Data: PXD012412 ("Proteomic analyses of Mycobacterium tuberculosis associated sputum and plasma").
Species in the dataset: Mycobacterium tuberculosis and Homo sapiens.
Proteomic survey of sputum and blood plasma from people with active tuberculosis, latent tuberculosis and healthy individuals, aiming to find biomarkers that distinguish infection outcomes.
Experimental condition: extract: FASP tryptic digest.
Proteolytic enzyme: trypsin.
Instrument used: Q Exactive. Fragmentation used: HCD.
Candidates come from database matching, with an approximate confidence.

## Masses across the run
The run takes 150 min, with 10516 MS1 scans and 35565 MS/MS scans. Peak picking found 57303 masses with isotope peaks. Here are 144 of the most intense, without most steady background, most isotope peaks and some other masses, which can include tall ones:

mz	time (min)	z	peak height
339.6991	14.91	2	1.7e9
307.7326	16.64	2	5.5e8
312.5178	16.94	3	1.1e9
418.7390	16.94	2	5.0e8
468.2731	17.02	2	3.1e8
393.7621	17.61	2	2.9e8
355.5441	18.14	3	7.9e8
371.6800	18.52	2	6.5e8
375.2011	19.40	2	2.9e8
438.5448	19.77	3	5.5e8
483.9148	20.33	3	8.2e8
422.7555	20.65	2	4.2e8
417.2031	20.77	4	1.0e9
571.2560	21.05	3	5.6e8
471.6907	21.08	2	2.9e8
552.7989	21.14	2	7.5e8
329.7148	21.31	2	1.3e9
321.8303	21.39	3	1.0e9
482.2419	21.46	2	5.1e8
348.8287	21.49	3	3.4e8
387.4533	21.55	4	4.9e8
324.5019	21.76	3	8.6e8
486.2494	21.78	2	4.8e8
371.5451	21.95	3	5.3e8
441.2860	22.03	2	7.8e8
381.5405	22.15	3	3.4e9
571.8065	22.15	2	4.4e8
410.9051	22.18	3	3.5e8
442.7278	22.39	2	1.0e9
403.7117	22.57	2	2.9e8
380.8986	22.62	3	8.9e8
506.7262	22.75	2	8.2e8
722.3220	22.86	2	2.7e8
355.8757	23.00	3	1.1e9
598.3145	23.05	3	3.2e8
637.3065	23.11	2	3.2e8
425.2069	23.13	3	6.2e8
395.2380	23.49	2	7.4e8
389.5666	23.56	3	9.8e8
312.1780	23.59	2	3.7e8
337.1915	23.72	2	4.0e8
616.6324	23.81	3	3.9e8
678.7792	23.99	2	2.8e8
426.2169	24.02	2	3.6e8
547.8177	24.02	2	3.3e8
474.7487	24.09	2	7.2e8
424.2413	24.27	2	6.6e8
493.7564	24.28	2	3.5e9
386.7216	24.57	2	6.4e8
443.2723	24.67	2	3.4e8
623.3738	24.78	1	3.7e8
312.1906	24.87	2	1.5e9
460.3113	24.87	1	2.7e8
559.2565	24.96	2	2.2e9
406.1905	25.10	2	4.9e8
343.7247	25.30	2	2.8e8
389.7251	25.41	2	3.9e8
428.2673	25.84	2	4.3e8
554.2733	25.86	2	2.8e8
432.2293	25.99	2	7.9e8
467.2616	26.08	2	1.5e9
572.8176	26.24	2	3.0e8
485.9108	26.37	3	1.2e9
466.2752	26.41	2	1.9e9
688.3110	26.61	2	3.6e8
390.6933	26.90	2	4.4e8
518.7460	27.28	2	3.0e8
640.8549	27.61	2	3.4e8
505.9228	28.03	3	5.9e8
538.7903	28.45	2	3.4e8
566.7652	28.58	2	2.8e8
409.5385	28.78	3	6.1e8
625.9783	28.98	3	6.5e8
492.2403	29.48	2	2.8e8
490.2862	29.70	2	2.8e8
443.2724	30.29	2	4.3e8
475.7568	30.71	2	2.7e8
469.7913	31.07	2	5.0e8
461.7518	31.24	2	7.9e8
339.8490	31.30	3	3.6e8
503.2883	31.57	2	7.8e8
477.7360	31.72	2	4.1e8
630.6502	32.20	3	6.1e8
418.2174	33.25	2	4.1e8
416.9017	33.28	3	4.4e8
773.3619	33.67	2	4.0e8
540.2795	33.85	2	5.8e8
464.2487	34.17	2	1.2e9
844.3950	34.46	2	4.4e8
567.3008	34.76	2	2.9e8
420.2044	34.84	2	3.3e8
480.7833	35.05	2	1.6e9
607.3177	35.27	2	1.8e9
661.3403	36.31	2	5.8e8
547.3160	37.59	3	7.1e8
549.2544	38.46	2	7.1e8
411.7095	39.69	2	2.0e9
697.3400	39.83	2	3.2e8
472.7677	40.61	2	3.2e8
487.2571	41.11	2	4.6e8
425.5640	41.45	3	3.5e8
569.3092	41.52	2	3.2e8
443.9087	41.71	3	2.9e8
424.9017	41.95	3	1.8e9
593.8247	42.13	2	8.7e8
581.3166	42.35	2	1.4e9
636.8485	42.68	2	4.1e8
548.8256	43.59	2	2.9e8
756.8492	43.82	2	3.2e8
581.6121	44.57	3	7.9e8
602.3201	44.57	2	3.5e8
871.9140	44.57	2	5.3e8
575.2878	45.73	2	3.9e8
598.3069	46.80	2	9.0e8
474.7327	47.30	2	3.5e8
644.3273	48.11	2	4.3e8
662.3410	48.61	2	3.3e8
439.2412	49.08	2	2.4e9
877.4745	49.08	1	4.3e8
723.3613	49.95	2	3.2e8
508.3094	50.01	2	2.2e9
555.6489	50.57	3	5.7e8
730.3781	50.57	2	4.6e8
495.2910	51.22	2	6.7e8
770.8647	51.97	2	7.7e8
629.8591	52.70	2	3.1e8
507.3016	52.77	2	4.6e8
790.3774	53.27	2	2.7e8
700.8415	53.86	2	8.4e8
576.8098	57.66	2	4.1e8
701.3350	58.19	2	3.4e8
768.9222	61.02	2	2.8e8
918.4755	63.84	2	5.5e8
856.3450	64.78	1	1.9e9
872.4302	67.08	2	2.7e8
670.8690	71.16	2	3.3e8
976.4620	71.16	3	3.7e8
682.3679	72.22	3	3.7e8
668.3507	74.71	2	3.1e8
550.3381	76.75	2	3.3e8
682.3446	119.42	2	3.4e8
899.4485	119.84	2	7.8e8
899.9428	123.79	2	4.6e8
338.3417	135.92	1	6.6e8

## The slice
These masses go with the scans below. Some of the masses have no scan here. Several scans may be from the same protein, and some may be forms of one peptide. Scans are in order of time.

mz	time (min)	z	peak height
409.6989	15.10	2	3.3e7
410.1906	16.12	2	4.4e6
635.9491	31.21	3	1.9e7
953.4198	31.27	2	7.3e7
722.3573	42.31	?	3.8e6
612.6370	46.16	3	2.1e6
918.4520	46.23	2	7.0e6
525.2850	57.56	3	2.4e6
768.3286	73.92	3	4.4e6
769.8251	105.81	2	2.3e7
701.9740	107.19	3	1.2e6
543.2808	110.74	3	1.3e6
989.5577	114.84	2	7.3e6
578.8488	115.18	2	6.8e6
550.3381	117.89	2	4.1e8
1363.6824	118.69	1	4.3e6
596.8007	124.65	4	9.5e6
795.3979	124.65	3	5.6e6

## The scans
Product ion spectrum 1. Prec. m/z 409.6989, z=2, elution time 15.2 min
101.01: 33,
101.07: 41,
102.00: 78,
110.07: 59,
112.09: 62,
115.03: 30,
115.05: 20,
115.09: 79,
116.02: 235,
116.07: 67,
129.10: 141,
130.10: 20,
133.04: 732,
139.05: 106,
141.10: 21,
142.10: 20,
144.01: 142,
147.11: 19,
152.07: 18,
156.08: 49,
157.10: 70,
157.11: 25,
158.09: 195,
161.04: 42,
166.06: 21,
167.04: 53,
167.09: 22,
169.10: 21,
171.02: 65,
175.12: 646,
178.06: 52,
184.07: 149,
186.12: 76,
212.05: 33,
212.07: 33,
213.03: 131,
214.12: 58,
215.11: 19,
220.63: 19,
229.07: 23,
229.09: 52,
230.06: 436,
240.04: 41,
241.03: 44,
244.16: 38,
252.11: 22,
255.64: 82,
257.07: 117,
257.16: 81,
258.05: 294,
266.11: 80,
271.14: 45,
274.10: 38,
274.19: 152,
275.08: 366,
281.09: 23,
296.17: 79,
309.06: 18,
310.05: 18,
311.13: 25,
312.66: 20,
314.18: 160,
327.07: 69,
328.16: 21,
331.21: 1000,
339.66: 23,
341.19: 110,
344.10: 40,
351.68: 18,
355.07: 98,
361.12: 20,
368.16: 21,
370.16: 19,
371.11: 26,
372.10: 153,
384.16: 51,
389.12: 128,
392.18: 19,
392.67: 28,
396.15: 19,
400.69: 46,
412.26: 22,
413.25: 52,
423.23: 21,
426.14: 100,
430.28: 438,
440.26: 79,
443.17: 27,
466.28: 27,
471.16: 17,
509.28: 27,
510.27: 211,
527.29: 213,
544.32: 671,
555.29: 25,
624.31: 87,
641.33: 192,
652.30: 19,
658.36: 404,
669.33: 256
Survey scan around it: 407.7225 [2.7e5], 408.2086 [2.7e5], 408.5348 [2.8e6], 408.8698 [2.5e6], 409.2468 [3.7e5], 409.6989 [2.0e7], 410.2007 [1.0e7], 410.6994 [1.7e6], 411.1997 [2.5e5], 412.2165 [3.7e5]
Proposed peptide: C[+57.0215]NNVGVR, 99%
What each peak is:
- Imm-R-NH3, 112.09
- int VG-CO, 129.10
- a1, 133.04
- int VG, 157.10
- y1-H2O, 157.11
- y1-NH3, 158.09
- y1, 175.12
- int NV-CO, 186.12
- int NV, 214.12
- int NN, 229.09
- b2-H2O, 257.07
- y2-NH3, 257.16
- b2-NH3, 258.05
- int NVG, 271.14
- y2, 274.19
- b2, 275.08
- y3-NH3, 314.18
- int NNV, 328.16
- y3, 331.21
- b3-H2O, 371.11
- b3-NH3, 372.10
- b3, 389.12
- precursor-H2O^2, 400.69
- y4-H2O, 412.26
- y4-NH3, 413.25
- y4, 430.28
- b4-NH3, 471.16
- y5-NH3, 527.29
- y5, 544.32
- y6-NH3, 641.33
- y6, 658.36

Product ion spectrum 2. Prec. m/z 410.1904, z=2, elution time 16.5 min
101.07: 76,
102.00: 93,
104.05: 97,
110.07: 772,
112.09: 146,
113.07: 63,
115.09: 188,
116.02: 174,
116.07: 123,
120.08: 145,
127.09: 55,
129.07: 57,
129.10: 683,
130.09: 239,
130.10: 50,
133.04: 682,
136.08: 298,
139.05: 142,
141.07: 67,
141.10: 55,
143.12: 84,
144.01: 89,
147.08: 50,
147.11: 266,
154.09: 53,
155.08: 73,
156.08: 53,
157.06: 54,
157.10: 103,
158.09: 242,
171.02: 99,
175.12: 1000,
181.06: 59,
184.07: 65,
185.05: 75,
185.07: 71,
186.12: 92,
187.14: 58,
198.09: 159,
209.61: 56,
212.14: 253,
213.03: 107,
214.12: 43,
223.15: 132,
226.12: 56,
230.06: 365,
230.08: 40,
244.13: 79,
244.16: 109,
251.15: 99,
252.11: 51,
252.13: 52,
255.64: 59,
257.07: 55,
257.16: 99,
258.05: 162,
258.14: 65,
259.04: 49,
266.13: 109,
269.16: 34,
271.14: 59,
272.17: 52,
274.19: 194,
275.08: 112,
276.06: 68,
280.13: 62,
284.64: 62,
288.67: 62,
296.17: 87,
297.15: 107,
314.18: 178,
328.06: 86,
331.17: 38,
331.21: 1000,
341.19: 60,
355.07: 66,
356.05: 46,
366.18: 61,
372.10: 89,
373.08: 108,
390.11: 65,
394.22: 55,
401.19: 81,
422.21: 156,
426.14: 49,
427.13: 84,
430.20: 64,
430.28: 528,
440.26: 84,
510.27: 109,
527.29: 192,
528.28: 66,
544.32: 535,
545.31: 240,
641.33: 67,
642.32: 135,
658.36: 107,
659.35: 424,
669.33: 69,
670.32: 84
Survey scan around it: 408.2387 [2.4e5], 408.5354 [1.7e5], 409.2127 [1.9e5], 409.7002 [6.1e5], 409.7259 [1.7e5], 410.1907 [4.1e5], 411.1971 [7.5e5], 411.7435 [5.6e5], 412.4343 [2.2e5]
Relative to scan 1, the neutral mass is about 0.98 Da heavier. The peaks in common include scan 1's y1, y2, y3, y4 and y5. Moved by the same mass: that scan's b2 to 276.06, b3 to 390.11, y6 to 659.35.
Proposed peptide: C[+57.0215]N[+0.9840]NVGVR, 70%; else C[+57.0215]NN[+0.9840]VGVR, 25%
What each peak is, taking the likeliest candidate:
- Imm-R-NH3, 112.09
- a1, 133.04
- y1-NH3, 158.09
- y1, 175.12
- y2-NH3, 257.16
- b2-H2O, 258.05
- b2-NH3, 259.04
- int NVG, 271.14
- y2, 274.19
- b2, 276.06
- y3-NH3, 314.18
- y3, 331.21
- b3-H2O, 372.10
- b3-NH3, 373.08
- b3, 390.11
- precursor-H2O^2, 401.19
- y4, 430.28
- y5-NH3, 527.29
- y5, 544.32
- y6-NH3, 642.32
- y6, 659.35

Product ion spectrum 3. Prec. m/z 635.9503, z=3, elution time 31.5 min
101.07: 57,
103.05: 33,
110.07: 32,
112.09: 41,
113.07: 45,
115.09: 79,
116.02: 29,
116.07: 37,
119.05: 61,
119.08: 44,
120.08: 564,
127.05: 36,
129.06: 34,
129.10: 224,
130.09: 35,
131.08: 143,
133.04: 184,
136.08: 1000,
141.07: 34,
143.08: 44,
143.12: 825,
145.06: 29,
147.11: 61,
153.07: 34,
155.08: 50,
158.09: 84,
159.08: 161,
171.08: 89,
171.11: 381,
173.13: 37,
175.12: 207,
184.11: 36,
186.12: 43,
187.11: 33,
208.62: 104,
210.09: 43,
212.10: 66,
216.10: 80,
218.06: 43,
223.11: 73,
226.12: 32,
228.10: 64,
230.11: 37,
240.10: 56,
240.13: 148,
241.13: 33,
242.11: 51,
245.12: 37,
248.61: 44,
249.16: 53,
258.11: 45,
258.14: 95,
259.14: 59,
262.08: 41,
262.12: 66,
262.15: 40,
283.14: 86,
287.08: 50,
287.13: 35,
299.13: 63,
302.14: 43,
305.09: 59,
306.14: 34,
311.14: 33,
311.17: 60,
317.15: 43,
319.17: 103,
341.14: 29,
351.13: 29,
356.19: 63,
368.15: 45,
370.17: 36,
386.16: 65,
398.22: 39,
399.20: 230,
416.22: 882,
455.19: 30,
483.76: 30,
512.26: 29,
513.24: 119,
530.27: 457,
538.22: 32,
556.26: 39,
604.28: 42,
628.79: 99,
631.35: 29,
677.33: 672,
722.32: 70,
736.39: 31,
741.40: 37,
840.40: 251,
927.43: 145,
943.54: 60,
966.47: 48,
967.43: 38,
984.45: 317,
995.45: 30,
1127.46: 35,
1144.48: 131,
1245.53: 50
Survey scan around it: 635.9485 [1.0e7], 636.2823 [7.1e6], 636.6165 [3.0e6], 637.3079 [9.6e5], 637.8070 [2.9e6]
Proposed peptide: AVSAGTSSTC[+57.0215]GSYFNPGSR, 99%
What each peak is:
- int AG-CO, 101.07
- Imm-R-NH3, 112.09
- Imm-F, 120.08
- int GS-H2O, 127.05
- int AG, 129.06
- int SA-CO, 131.08
- Imm-C(cam), 133.04
- Imm-Y, 136.08
- int SA-H2O, 141.07
- a2, 143.12
- int GS, 145.06
- int PG, 155.08
- y1-NH3, 158.09
- int SA, 159.08
- b2, 171.11
- y1, 175.12
- int NP-CO, 184.11
- int VS, 187.11
- y4^2, 208.62
- int NP, 212.10
- int SAG, 216.10
- int C[+57.0215]G, 218.06
- int AGT, 230.11
- b3-H2O, 240.13
- int PGS, 242.11
- y2-NH3, 245.12
- b3, 258.14
- int TC[+57.0215], 262.08
- int FN, 262.12
- y2, 262.15
- int YF-CO, 283.14
- int C[+57.0215]GS-H2O, 287.08
- y3-NH3, 302.14
- int C[+57.0215]GS, 305.09
- int YF, 311.14
- b4-H2O, 311.17
- int SAGT, 317.15
- y3, 319.17
- y4-H2O, 398.22
- y4-NH3, 399.20
- y4, 416.22
- y5-H2O, 512.26
- y5-NH3, 513.24
- y5, 530.27
- y6, 677.33
- y7, 840.40
- y8, 927.43
- y9, 984.45
- y10-NH3, 1127.46
- y10, 1144.48
- y11, 1245.53

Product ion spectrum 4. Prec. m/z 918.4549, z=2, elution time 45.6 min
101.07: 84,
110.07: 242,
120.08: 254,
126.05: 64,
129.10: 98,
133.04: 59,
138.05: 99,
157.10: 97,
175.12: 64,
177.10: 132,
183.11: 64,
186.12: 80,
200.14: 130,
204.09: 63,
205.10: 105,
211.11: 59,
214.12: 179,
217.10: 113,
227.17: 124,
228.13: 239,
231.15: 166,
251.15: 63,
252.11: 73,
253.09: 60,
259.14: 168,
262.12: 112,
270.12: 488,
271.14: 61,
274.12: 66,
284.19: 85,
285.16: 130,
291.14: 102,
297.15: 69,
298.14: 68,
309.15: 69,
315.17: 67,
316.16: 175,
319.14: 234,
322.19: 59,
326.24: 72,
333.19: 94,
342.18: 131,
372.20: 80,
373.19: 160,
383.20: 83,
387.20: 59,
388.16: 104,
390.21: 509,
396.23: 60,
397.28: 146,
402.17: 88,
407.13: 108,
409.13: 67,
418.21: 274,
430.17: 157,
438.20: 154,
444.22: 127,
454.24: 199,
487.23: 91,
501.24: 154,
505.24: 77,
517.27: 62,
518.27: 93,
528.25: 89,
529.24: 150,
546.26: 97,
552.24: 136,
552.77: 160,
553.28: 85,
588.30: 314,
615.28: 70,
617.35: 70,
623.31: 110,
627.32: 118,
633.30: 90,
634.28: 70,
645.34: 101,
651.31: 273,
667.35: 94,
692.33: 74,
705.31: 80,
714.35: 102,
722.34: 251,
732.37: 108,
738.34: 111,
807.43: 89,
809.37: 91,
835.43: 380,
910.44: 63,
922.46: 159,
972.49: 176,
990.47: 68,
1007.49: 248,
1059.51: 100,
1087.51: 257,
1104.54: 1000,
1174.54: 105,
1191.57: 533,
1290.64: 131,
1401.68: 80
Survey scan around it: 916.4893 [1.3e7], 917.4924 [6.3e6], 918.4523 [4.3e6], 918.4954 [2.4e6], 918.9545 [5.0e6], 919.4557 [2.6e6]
Proposed peptide: GFGGVQVSPPNENVAIHN, 99%
What each peak is:
- Imm-Q, 101.07
- Imm-H, 110.07
- Imm-F, 120.08
- int GV-CO, 129.10
- int GV, 157.10
- a2, 177.10
- int NV-CO, 186.12
- int VQ-CO, 200.14
- b2, 205.10
- int NV, 214.12
- int VQ, 228.13
- int IH, 251.15
- y2-H2O, 252.11
- y2-NH3, 253.09
- b3, 262.12
- y2, 270.12
- int VAI, 284.19
- int GVQ, 285.16
- a4, 291.14
- int QVS-H2O, 297.15
- int PPN, 309.15
- int QVS, 315.17
- b4, 319.14
- int AIH, 322.19
- int GGVQ, 342.18
- y3, 383.20
- a5, 390.21
- b5, 418.21
- int PPNE, 438.20
- y4, 454.24
- a6, 518.27
- b6-H2O, 528.25
- b6-NH3, 529.24
- b6, 546.26
- int PPNEN, 552.24
- y10^2, 552.77
- b7-H2O, 627.32
- b7, 645.34
- int PPNENV, 651.31
- y6, 667.35
- b8-H2O, 714.35
- b8, 732.37
- y8, 910.44
- y9, 1007.49
- y10-NH3, 1087.51
- y10, 1104.54
- y11-NH3, 1174.54
- y11, 1191.57
- y12, 1290.64
- y13-NH3, 1401.68

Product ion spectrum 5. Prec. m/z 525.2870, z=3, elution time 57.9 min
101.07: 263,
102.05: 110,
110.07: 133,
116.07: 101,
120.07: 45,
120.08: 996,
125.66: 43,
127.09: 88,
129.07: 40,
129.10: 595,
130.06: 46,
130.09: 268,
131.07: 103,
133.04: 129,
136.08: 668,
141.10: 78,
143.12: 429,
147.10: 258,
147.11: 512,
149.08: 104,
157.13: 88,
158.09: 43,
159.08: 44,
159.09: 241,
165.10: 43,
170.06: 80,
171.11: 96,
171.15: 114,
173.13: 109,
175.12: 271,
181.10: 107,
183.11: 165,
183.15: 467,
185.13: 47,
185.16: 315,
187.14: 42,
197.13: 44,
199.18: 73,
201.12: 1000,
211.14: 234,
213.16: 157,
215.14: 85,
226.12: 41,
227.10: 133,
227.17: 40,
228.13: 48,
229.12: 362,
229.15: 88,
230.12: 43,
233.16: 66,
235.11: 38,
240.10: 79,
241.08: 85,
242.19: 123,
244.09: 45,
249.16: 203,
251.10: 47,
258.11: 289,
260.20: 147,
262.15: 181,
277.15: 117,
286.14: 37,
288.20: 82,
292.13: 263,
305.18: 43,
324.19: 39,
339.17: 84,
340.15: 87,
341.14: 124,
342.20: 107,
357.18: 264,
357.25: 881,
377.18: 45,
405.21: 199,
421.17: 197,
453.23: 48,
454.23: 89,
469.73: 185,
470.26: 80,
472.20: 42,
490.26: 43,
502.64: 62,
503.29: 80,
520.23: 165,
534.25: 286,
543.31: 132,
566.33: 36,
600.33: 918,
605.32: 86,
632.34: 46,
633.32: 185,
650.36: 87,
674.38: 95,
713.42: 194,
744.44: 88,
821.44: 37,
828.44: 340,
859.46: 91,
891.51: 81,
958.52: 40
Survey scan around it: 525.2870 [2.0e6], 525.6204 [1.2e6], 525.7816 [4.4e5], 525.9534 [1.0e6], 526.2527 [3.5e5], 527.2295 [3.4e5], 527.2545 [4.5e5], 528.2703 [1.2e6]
Proposed peptide: IYQEVIDLGGEPIK, 99%
What each peak is:
- Imm-Q, 101.07
- Imm-E, 102.05
- y1-H2O, 129.10
- y1-NH3, 130.09
- Imm-Y, 136.08
- y1, 147.11
- int LGG, 228.13
- y2-H2O, 242.19
- int GGE, 244.09
- a2, 249.16
- y2, 260.20
- b2, 277.15
- int DLG, 286.14
- int EVI-H2O, 324.19
- int GGEP, 341.14
- int EVI, 342.20
- y3, 357.25
- b3, 405.21
- int YQE, 421.17
- int QEVI, 470.26
- int YQEV, 520.23
- b4, 534.25
- y5, 543.31
- y6, 600.33
- b5, 633.32
- y7, 713.42
- y8, 828.44

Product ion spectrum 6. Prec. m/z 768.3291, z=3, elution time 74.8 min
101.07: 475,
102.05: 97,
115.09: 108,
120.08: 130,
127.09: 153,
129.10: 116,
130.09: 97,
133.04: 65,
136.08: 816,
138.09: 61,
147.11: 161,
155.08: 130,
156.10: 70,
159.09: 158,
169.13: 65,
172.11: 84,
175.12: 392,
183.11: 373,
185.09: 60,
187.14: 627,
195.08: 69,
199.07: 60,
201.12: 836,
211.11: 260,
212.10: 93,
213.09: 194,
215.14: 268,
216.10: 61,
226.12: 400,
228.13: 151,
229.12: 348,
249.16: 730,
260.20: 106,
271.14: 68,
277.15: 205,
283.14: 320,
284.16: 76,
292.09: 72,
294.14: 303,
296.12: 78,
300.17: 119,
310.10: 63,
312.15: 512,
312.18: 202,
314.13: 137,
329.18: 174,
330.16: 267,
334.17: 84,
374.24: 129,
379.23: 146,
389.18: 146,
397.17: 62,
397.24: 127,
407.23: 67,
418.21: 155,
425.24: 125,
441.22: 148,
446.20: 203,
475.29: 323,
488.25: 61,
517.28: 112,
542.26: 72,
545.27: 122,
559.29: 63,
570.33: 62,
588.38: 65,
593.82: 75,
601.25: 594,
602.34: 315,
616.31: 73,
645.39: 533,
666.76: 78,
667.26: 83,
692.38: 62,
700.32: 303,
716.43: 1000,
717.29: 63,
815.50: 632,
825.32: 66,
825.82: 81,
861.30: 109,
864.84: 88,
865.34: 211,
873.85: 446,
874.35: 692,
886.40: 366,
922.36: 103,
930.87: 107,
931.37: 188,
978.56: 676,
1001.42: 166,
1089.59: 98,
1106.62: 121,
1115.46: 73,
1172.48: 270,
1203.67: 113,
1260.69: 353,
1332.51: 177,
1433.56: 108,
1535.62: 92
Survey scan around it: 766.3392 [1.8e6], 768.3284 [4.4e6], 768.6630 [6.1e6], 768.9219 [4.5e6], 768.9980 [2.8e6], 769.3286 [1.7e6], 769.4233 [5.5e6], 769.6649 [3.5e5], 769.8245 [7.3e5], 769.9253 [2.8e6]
Proposed peptide: EVTINPDTTC[+57.0215]GNDWVC[+57.0215]EHR, 99%
What each peak is:
- a1, 102.05
- Imm-C(cam), 133.04
- Imm-W, 159.09
- y1, 175.12
- a2, 201.12
- b2-H2O, 211.11
- b2, 229.12
- int PDT-H2O, 296.12
- y2, 312.18
- int PDT, 314.13
- int TIN, 329.18
- b3, 330.16
- b4-H2O, 425.24
- y3, 441.22
- y4, 601.25
- y10^2, 666.76
- y10^2 isotope, 667.26
- y5, 700.32
- y11^2, 717.29
- y13^2, 825.32
- y13^2 isotope, 825.82
- y14-H2O^2, 864.84
- y14-NH3^2, 865.34
- y14^2, 873.85
- y14^2 isotope, 874.35
- y6, 886.40
- y15-NH3^2, 922.36
- y15^2, 930.87
- y15^2 isotope, 931.37
- y7, 1001.42
- y8, 1115.46
- y9, 1172.48
- y10, 1332.51
- y11, 1433.56
Apparently also in the isolation window: YLGPQYVAGITNLK (2+), giving y1 147.11, y2 260.20, b2 277.15, b3 334.17, y3 374.24, y4 475.29, b5 559.29, y6 645.39, y7 716.43, y8 815.50, y9 978.56, y10 1106.62, y11 1203.67, y12 1260.69

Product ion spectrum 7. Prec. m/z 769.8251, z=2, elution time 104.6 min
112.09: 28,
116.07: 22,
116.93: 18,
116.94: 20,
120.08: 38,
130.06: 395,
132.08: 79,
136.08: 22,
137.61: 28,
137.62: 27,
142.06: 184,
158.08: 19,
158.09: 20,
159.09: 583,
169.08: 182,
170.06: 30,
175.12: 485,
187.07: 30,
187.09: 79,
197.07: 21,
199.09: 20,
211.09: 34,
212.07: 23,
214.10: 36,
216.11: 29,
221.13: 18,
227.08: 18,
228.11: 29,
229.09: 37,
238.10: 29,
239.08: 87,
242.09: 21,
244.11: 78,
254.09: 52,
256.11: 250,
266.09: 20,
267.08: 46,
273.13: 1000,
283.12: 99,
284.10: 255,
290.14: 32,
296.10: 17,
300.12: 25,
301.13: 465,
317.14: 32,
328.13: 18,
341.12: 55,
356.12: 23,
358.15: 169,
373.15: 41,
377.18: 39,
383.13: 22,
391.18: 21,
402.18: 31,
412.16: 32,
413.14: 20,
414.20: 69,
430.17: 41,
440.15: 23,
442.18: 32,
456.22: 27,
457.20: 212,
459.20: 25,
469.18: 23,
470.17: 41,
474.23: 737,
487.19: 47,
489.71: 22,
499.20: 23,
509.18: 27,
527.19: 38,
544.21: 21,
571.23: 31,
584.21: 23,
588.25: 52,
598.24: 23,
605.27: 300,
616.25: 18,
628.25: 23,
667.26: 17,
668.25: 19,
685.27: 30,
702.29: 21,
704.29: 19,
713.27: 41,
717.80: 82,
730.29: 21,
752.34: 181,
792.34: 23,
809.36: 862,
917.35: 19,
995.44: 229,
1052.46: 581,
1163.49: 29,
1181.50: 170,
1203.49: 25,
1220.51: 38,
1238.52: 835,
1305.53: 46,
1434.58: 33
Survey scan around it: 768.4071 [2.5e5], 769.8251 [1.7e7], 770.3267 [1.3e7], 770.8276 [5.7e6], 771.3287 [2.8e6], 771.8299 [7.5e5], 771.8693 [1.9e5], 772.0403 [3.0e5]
Proposed peptide: NWGEGWGFMPSDR, 99%
What each peak is:
- Imm-R-NH3, 112.09
- Imm-F, 120.08
- y1-NH3, 158.09
- Imm-W, 159.09
- y1, 175.12
- int GE, 187.07
- int WG-CO, 216.11
- int WG, 244.11
- a2, 273.13
- b2-H2O, 283.12
- b2-NH3, 284.10
- y2, 290.14
- int PSD, 300.12
- b2, 301.13
- b3-NH3, 341.12
- b3, 358.15
- int WGE, 373.15
- y3, 377.18
- int WGF, 391.18
- int WGEG, 430.17
- y4-H2O, 456.22
- y4-NH3, 457.20
- a4, 459.20
- b4-H2O, 469.18
- b4-NH3, 470.17
- y4, 474.23
- b4, 487.19
- y8-NH3^2, 489.71
- b5-NH3, 527.19
- b5, 544.21
- y5-NH3, 588.25
- y5, 605.27
- a6, 702.29
- y12-NH3^2, 704.29
- b6-NH3, 713.27
- b6, 730.29
- y6, 752.34
- y7-NH3, 792.34
- y7, 809.36
- b8-NH3, 917.35
- y8, 995.44
- y9, 1052.46
- y10-H2O, 1163.49
- y10, 1181.50
- y11-H2O, 1220.51
- y11, 1238.52

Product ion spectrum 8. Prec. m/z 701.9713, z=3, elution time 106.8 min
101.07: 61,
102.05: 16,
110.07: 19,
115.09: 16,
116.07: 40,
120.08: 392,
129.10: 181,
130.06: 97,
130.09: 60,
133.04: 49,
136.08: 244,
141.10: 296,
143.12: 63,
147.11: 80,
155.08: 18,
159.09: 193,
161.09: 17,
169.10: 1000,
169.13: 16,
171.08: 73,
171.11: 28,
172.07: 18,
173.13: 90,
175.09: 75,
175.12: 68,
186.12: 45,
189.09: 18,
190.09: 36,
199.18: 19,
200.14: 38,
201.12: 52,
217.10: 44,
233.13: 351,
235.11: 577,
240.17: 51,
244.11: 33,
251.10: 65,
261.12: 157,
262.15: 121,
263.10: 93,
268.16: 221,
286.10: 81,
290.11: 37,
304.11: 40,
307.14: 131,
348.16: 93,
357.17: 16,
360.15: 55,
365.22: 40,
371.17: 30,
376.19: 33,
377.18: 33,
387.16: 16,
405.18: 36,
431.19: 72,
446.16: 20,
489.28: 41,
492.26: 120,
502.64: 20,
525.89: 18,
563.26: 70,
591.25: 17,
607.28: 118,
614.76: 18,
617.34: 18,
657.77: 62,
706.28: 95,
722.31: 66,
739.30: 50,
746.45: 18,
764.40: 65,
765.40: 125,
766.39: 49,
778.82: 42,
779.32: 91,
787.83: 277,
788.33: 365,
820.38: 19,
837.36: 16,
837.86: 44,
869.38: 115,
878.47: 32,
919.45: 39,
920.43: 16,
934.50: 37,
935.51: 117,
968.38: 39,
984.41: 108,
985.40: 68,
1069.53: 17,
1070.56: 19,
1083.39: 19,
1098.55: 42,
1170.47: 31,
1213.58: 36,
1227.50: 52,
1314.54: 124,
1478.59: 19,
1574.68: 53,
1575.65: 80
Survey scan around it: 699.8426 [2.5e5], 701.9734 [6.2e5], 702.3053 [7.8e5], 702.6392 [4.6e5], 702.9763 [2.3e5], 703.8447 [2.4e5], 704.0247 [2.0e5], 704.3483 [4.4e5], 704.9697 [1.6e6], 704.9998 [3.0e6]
Proposed peptide: DFPAVPYSGWDFN[+0.9840]DGKC[+57.0215]K, 99%
What each peak is:
- Imm-F, 120.08
- y1-H2O, 129.10
- y1-NH3, 130.09
- Imm-C(cam), 133.04
- Imm-Y, 136.08
- y1, 147.11
- Imm-W, 159.09
- a2, 235.11
- b2, 263.10
- int PAV, 268.16
- y2-NH3, 290.11
- y2, 307.14
- int PYS, 348.16
- b3, 360.15
- int PAVP, 365.22
- int PYSG, 405.18
- b4, 431.19
- int SGWD, 446.16
- y4, 492.26
- int PYSGW, 591.25
- y5, 607.28
- y11^2, 657.77
- int PYSGWD, 706.28
- y6, 722.31
- y12^2, 739.30
- y13-H2O^2, 778.82
- y13-NH3^2, 779.32
- y13^2, 787.83
- y13^2 isotope, 788.33
- y14^2, 837.36
- y7, 869.38
- y8, 984.41
- y9, 1170.47
- y10, 1227.50
- y11, 1314.54
- y13, 1574.68

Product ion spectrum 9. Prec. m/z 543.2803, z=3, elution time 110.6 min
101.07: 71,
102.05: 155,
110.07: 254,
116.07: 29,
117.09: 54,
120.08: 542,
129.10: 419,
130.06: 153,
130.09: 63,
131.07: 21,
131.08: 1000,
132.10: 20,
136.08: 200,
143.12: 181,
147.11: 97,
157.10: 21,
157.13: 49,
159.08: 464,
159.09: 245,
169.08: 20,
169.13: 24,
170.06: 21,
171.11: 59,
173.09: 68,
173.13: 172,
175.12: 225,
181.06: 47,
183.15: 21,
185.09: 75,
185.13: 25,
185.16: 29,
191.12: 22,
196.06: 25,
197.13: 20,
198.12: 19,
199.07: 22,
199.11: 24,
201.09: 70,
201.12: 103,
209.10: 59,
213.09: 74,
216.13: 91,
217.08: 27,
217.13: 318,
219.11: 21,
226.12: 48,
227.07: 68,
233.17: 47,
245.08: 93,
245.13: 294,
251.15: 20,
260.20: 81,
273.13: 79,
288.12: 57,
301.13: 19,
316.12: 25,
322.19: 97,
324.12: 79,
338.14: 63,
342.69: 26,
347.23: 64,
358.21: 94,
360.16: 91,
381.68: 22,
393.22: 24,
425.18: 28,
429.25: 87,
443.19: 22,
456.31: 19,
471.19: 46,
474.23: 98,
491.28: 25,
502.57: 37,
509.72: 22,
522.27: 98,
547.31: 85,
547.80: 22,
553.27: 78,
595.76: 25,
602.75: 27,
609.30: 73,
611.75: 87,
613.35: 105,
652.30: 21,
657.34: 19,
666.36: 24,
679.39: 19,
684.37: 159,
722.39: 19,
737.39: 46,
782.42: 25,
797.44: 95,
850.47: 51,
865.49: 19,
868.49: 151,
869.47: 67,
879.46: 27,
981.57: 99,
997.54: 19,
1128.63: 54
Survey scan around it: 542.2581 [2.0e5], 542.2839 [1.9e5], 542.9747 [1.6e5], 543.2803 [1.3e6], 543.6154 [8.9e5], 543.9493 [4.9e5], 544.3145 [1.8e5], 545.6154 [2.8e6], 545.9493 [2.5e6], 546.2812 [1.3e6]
Proposed peptide: SAEDPFIAIHAESKL, 99%
What each peak is:
- Imm-E, 102.05
- Imm-H, 110.07
- Imm-F, 120.08
- a2, 131.08
- y1, 132.10
- b2, 159.08
- y2, 260.20
- b3, 288.12
- int AED, 316.12
- int AIH, 322.19
- int HAE, 338.14
- y6^2, 342.69
- y3, 347.23
- int PFI, 358.21
- int DPF, 360.16
- int AIHA, 393.22
- int HAES, 425.18
- int PFIA, 429.25
- y9^2, 491.28
- y5, 547.31
- y11^2, 613.35
- y6-H2O, 666.36
- int PFIAIH, 679.39
- y6, 684.37
- y7, 797.44
- y8-H2O, 850.47
- y8, 868.49
- y9, 981.57
- y10, 1128.63

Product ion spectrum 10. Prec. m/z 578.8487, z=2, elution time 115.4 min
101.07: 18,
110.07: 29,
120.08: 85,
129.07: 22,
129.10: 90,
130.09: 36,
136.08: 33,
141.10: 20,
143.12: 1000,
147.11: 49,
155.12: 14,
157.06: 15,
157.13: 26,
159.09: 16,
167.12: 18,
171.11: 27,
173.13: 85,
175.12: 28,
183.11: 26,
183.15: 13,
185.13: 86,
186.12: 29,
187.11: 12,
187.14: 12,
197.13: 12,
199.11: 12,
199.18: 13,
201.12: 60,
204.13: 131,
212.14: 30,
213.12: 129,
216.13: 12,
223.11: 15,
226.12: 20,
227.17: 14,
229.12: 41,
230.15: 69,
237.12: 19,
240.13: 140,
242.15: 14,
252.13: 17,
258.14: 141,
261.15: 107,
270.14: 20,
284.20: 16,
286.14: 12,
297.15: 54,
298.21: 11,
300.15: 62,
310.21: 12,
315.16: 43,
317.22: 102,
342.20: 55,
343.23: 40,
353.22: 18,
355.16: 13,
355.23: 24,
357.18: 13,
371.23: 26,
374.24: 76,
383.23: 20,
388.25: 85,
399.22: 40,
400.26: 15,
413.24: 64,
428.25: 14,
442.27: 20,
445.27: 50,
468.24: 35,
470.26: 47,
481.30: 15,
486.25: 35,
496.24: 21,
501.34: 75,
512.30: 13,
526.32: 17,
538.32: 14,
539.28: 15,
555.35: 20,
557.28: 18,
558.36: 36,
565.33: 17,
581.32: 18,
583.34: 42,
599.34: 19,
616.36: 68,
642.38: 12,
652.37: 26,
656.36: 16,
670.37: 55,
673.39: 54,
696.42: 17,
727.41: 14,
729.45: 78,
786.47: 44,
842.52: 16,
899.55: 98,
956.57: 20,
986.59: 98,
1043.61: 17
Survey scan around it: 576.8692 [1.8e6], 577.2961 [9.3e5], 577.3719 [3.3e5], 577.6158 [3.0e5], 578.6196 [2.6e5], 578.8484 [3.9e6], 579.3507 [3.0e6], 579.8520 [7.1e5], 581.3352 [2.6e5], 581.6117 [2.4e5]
Proposed peptide: [+57.0215]-LSGLLDLALGK, 90%
What each peak is:
- y1-H2O, 129.10
- y1-NH3, 130.09
- a1, 143.12
- y1, 147.11
- int LA-CO, 157.13
- b1, 171.11
- int LA, 185.13
- y2-H2O, 186.12
- y2-NH3, 187.11
- int LL-CO, 199.18
- int LD-CO, 201.12
- y2, 204.13
- int LL, 227.17
- int LD, 229.12
- a2, 230.15
- b2-H2O, 240.13
- int ALG, 242.15
- b2, 258.14
- int GLL, 284.20
- b3-H2O, 297.15
- int LAL, 298.21
- int DLA, 300.15
- b3, 315.16
- y3, 317.22
- int LLD, 342.20
- int LALG, 355.23
- y4-NH3, 371.23
- y4, 388.25
- int GLLD, 399.22
- int LDLA, 413.24
- b4, 428.25
- y5, 501.34
- y6-NH3, 599.34
- y6, 616.36
- b6, 656.36
- y7, 729.45
- y8, 842.52
- y9, 899.55
- y10, 986.59

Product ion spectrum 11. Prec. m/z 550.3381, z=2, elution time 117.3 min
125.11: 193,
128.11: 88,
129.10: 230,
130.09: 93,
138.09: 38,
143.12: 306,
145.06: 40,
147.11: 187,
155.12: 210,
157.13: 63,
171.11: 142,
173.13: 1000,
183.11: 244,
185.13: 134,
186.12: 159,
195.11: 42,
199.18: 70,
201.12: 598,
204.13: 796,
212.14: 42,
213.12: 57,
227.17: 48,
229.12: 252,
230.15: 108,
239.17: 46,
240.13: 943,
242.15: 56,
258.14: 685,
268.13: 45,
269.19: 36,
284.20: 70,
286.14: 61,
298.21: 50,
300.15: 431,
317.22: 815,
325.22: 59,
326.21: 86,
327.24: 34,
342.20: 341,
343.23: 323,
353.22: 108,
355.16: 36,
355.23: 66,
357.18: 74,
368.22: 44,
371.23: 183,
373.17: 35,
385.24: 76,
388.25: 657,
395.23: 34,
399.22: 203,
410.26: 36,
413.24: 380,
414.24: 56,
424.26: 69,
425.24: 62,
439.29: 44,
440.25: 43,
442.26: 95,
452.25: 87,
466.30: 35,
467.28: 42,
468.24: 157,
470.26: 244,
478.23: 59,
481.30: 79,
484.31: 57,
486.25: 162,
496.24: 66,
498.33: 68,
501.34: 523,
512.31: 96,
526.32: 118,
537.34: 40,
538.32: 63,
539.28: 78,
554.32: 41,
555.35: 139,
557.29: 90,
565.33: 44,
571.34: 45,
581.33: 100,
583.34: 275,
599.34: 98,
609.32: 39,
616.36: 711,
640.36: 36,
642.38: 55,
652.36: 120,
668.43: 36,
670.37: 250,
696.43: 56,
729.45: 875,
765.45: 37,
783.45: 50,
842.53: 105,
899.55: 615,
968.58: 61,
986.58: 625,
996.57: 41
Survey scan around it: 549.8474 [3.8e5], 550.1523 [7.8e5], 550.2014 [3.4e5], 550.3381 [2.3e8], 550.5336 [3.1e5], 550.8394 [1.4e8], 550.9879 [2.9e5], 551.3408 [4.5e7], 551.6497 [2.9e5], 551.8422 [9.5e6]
Against scan 10, the neutral mass is about 57.02 Da lighter. Recurring here: scan 10's y3, y4, y5, y6, y7, y8, y9 and y10. Shifted by that mass: that scan's b2 to 201.12, b3 to 258.14, b4 to 371.23, b6 to 599.34.
Proposed peptide: LSGLLDLALGK, 99%
What each peak is:
- y1-H2O, 129.10
- y1-NH3, 130.09
- int GL-CO, 143.12
- int SG, 145.06
- y1, 147.11
- int LA-CO, 157.13
- int GL, 171.11
- a2, 173.13
- b2-H2O, 183.11
- int LA, 185.13
- y2-H2O, 186.12
- int LL-CO, 199.18
- b2, 201.12
- y2, 204.13
- int LL, 227.17
- int LD, 229.12
- a3, 230.15
- b3-H2O, 240.13
- int ALG, 242.15
- b3, 258.14
- int GLL, 284.20
- int LAL, 298.21
- int DLA, 300.15
- y3, 317.22
- int LLD, 342.20
- a4, 343.23
- b4-H2O, 353.22
- int LALG, 355.23
- b4, 371.23
- y4, 388.25
- int GLLD, 399.22
- int LDLA, 413.24
- b5-H2O, 466.30
- b5, 484.31
- y5, 501.34
- a6, 571.34
- b6-H2O, 581.33
- b6, 599.34
- y6, 616.36
- y7, 729.45
- b8-H2O, 765.45
- b8, 783.45
- y8, 842.53
- y9, 899.55
- y10-H2O, 968.58
- y10, 986.58

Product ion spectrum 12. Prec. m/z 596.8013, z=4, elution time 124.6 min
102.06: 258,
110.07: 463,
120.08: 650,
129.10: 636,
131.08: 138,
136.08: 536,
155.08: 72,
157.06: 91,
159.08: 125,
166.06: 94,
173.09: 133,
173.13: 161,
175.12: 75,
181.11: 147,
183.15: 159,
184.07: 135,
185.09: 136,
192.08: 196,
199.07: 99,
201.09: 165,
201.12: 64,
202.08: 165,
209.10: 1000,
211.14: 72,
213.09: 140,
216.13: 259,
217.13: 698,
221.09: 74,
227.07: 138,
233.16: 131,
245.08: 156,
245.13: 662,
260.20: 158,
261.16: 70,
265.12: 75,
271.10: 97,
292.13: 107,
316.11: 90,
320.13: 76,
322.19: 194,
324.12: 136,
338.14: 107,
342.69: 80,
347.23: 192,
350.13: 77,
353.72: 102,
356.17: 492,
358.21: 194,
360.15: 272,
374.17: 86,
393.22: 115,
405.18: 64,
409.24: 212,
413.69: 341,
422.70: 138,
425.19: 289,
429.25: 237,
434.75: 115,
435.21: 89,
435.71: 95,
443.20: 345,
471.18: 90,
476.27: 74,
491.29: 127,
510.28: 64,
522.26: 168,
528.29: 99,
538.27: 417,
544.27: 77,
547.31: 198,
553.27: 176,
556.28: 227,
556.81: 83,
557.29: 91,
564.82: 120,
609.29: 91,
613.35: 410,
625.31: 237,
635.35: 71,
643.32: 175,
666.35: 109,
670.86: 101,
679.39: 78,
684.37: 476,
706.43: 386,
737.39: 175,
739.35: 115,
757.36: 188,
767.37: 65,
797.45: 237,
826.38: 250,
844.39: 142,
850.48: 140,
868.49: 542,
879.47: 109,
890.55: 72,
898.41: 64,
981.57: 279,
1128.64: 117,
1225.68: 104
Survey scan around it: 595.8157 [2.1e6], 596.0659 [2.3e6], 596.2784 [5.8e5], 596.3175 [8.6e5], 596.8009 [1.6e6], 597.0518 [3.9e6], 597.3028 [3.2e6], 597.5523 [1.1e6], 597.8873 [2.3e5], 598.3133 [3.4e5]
Against scan 9, this peptide measures about 756.36 Da heavier. Shared peaks include that scan's y6, y6^2, y7, y8, y9, y9^2, y10 and y11^2.
Proposed peptide: AHFSISNSAEDPFIAIHAESKL, 99%
What each peak is:
- Imm-E, 102.06
- Imm-H, 110.07
- Imm-F, 120.08
- int SA-CO, 131.08
- int SA, 159.08
- int AE-CO, 173.09
- int SI-CO, 173.13
- a2, 181.11
- int SN-H2O, 184.07
- int DP-CO, 185.09
- int AE, 201.09
- int SI, 201.12
- int SN, 202.08
- b2, 209.10
- int DP, 213.09
- int SK, 216.13
- int PF-CO, 217.13
- int ED-H2O, 227.07
- int FI-CO, 233.16
- int ED, 245.08
- int PF, 245.13
- y2, 260.20
- int FI, 261.16
- int AED, 316.11
- int HAE-H2O, 320.13
- int AIH, 322.19
- int HAE, 338.14
- y6^2, 342.69
- y3, 347.23
- b3, 356.17
- int PFI, 358.21
- int DPF, 360.15
- int AIHA, 393.22
- y11^3, 409.24
- b8-H2O^2, 413.69
- b8^2, 422.70
- b4-H2O, 425.19
- int PFIA, 429.25
- y8^2, 434.75
- b4, 443.20
- y4, 476.27
- y9^2, 491.29
- a5, 528.29
- b5-H2O, 538.27
- y5, 547.31
- b5, 556.28
- y10^2, 564.82
- y11^2, 613.35
- b6-H2O, 625.31
- b6, 643.32
- y6-H2O, 666.35
- y12^2, 670.86
- int PFIAIH, 679.39
- y6, 684.37
- b7-H2O, 739.35
- b7, 757.36
- y7, 797.45
- b8-H2O, 826.38
- b8, 844.39
- y8-H2O, 850.48
- y8, 868.49
- b9-NH3, 898.41
- y9, 981.57
- y10, 1128.64
- y11, 1225.68

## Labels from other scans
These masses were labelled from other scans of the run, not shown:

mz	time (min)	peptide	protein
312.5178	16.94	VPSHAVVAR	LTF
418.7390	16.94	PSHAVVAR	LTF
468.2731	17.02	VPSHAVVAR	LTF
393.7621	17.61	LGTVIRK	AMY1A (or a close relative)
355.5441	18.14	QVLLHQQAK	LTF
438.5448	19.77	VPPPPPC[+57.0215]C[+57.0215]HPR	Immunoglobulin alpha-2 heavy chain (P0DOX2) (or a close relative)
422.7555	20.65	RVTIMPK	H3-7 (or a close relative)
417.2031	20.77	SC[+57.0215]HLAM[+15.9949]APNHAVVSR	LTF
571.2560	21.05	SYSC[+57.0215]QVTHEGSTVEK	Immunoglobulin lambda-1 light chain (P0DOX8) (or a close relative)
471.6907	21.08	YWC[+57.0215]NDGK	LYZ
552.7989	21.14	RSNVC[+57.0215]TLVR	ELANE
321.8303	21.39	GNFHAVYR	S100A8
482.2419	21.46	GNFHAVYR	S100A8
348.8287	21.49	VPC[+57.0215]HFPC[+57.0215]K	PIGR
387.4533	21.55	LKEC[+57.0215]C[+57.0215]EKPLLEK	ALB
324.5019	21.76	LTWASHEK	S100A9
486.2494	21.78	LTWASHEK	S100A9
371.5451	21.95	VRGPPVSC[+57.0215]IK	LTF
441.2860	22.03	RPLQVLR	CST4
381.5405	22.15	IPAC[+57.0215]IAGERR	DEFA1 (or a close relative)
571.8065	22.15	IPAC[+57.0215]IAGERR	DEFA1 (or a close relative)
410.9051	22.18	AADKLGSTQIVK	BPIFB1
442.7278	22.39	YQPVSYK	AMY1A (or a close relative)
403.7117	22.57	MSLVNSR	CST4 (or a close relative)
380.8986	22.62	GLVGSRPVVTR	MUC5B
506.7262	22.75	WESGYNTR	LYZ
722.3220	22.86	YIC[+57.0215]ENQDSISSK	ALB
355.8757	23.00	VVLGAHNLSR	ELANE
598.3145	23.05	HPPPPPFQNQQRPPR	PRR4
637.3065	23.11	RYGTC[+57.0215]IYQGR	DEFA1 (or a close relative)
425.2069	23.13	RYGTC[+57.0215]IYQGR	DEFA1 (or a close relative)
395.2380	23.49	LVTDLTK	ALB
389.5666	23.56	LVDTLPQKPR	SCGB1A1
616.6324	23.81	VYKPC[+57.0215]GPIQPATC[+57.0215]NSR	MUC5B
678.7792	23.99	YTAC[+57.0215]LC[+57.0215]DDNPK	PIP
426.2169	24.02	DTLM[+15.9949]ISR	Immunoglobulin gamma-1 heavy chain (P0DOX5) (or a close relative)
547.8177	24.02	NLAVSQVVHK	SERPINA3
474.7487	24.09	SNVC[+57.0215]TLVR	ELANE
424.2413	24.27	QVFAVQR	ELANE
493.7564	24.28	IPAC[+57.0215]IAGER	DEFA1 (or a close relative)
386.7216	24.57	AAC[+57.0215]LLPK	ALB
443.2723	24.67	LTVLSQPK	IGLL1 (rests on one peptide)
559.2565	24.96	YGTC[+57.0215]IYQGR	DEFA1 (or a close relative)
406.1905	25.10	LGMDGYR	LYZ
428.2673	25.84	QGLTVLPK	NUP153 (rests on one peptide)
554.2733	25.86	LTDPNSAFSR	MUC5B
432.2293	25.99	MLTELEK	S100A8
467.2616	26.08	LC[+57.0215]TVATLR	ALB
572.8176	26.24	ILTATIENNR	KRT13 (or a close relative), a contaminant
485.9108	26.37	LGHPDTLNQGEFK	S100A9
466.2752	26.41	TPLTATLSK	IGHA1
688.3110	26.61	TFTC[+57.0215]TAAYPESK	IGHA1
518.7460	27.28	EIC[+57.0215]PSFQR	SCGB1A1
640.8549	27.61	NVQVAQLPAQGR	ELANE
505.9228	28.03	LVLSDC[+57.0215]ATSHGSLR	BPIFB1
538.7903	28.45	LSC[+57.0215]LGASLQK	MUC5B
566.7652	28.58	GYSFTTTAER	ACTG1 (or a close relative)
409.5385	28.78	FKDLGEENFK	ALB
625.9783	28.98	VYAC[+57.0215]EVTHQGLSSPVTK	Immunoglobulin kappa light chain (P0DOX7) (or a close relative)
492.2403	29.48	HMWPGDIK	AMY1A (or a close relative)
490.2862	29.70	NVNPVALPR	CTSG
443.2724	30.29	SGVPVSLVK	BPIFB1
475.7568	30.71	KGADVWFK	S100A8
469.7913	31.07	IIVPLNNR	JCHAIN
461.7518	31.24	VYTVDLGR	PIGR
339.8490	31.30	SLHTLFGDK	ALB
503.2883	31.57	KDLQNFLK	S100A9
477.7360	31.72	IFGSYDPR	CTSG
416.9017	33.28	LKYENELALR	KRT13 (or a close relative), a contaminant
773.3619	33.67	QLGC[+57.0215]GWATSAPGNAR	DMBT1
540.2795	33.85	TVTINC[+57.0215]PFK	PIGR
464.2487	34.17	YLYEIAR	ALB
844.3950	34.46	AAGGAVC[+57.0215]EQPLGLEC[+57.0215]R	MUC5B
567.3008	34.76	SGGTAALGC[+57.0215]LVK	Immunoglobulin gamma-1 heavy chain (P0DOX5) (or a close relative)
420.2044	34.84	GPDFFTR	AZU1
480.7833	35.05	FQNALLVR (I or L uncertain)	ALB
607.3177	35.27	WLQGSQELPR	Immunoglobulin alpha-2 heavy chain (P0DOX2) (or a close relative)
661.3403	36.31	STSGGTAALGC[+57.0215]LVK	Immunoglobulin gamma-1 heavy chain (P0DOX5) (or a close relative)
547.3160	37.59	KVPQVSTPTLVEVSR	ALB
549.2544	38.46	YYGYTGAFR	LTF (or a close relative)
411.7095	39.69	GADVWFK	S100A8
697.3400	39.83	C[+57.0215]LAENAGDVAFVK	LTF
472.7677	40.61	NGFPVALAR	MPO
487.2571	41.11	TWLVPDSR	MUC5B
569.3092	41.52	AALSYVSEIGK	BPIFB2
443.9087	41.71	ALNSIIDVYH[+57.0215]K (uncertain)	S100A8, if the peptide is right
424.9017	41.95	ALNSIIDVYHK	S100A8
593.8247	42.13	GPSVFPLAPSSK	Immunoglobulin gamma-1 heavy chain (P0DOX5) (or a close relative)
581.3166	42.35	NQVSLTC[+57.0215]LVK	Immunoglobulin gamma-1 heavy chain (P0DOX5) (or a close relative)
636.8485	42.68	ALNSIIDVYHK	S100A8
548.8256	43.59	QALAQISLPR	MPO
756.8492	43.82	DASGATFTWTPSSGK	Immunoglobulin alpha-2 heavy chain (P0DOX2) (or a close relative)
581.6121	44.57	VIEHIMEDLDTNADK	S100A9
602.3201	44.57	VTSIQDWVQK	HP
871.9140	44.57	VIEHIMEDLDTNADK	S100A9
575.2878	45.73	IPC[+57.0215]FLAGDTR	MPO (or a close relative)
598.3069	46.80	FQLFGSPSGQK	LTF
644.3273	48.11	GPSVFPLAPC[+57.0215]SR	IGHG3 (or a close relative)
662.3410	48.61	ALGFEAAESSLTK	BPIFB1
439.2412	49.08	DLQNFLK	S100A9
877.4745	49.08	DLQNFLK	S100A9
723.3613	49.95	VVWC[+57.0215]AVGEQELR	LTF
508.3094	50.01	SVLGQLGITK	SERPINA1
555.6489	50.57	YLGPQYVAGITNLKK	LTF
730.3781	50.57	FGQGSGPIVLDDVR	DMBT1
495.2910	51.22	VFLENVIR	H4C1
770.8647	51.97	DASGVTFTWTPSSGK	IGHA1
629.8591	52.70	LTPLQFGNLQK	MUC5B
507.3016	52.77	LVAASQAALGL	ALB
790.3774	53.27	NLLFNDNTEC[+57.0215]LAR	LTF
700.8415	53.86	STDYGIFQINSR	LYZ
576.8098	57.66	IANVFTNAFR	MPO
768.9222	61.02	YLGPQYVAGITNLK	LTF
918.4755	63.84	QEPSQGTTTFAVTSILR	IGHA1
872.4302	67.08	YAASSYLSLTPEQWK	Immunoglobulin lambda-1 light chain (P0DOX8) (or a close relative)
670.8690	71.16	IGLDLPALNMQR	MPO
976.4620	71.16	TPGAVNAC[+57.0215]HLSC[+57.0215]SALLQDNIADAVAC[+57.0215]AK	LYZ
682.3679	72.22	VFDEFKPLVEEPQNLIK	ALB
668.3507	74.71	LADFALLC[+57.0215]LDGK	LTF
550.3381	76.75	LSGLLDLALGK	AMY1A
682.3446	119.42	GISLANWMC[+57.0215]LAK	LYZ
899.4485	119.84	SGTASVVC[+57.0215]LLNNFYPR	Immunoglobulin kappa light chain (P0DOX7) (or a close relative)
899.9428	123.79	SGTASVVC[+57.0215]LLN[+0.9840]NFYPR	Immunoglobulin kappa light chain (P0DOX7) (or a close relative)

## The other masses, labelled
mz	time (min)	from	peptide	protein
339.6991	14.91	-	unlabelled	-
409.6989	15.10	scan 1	C[+57.0215]NNVGVR	AMY1A (or a close relative)
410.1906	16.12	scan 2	C[+57.0215]N[+0.9840]NVGVR (site uncertain)	AMY1A (or a close relative)
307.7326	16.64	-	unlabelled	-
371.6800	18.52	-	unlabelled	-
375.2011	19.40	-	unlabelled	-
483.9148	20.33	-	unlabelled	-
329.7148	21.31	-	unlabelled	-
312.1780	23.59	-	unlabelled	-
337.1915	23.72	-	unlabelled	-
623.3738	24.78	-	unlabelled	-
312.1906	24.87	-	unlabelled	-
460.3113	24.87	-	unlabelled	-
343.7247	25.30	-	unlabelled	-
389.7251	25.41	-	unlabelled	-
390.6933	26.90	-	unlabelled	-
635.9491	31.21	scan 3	AVSAGTSSTC[+57.0215]GSYFNPGSR	AMY1A (or a close relative)
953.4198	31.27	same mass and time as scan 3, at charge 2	AVSAGTSSTC[+57.0215]GSYFNPGSR	AMY1A (or a close relative)
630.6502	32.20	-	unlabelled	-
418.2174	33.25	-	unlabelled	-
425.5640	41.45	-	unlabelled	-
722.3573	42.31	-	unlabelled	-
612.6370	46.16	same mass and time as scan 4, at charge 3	GFGGVQVSPPNENVAIHN	AMY1A (or a close relative)
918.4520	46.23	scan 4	GFGGVQVSPPNENVAIHN	AMY1A (or a close relative)
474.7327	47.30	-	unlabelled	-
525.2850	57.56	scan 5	IYQEVIDLGGEPIK	AMY1A (or a close relative)
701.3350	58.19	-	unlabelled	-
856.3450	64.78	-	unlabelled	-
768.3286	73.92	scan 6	EVTINPDTTC[+57.0215]GNDWVC[+57.0215]EHR	AMY1A (or a close relative)
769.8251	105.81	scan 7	NWGEGWGFMPSDR	AMY1A (or a close relative)
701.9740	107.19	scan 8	DFPAVPYSGWDFN[+0.9840]DGKC[+57.0215]K	AMY1A (or a close relative)
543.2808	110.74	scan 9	SAEDPFIAIHAESKL	AMY1A (or a close relative)
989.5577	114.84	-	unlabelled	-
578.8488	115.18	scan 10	[+57.0215]-LSGLLDLALGK	AMY1A
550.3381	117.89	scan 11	LSGLLDLALGK	AMY1A
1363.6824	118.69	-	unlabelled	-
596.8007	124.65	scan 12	AHFSISNSAEDPFIAIHAESKL	AMY1A (or a close relative)
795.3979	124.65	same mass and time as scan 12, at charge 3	AHFSISNSAEDPFIAIHAESKL	AMY1A (or a close relative)
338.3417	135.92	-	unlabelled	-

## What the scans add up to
- Scans 1, 2, 3, 4, 5, 6, 7, 8, 9, 10, 11 and 12: 10 peptides of Alpha-amylase 1A (AMY1A, P0DUB6). These scans cover residues 51-68, 101-107, 121-157, 177-187, 245-258, 294-306, 384-402 and 490-511 of its 511 residues. 9 of the peptides could also come from a close relative.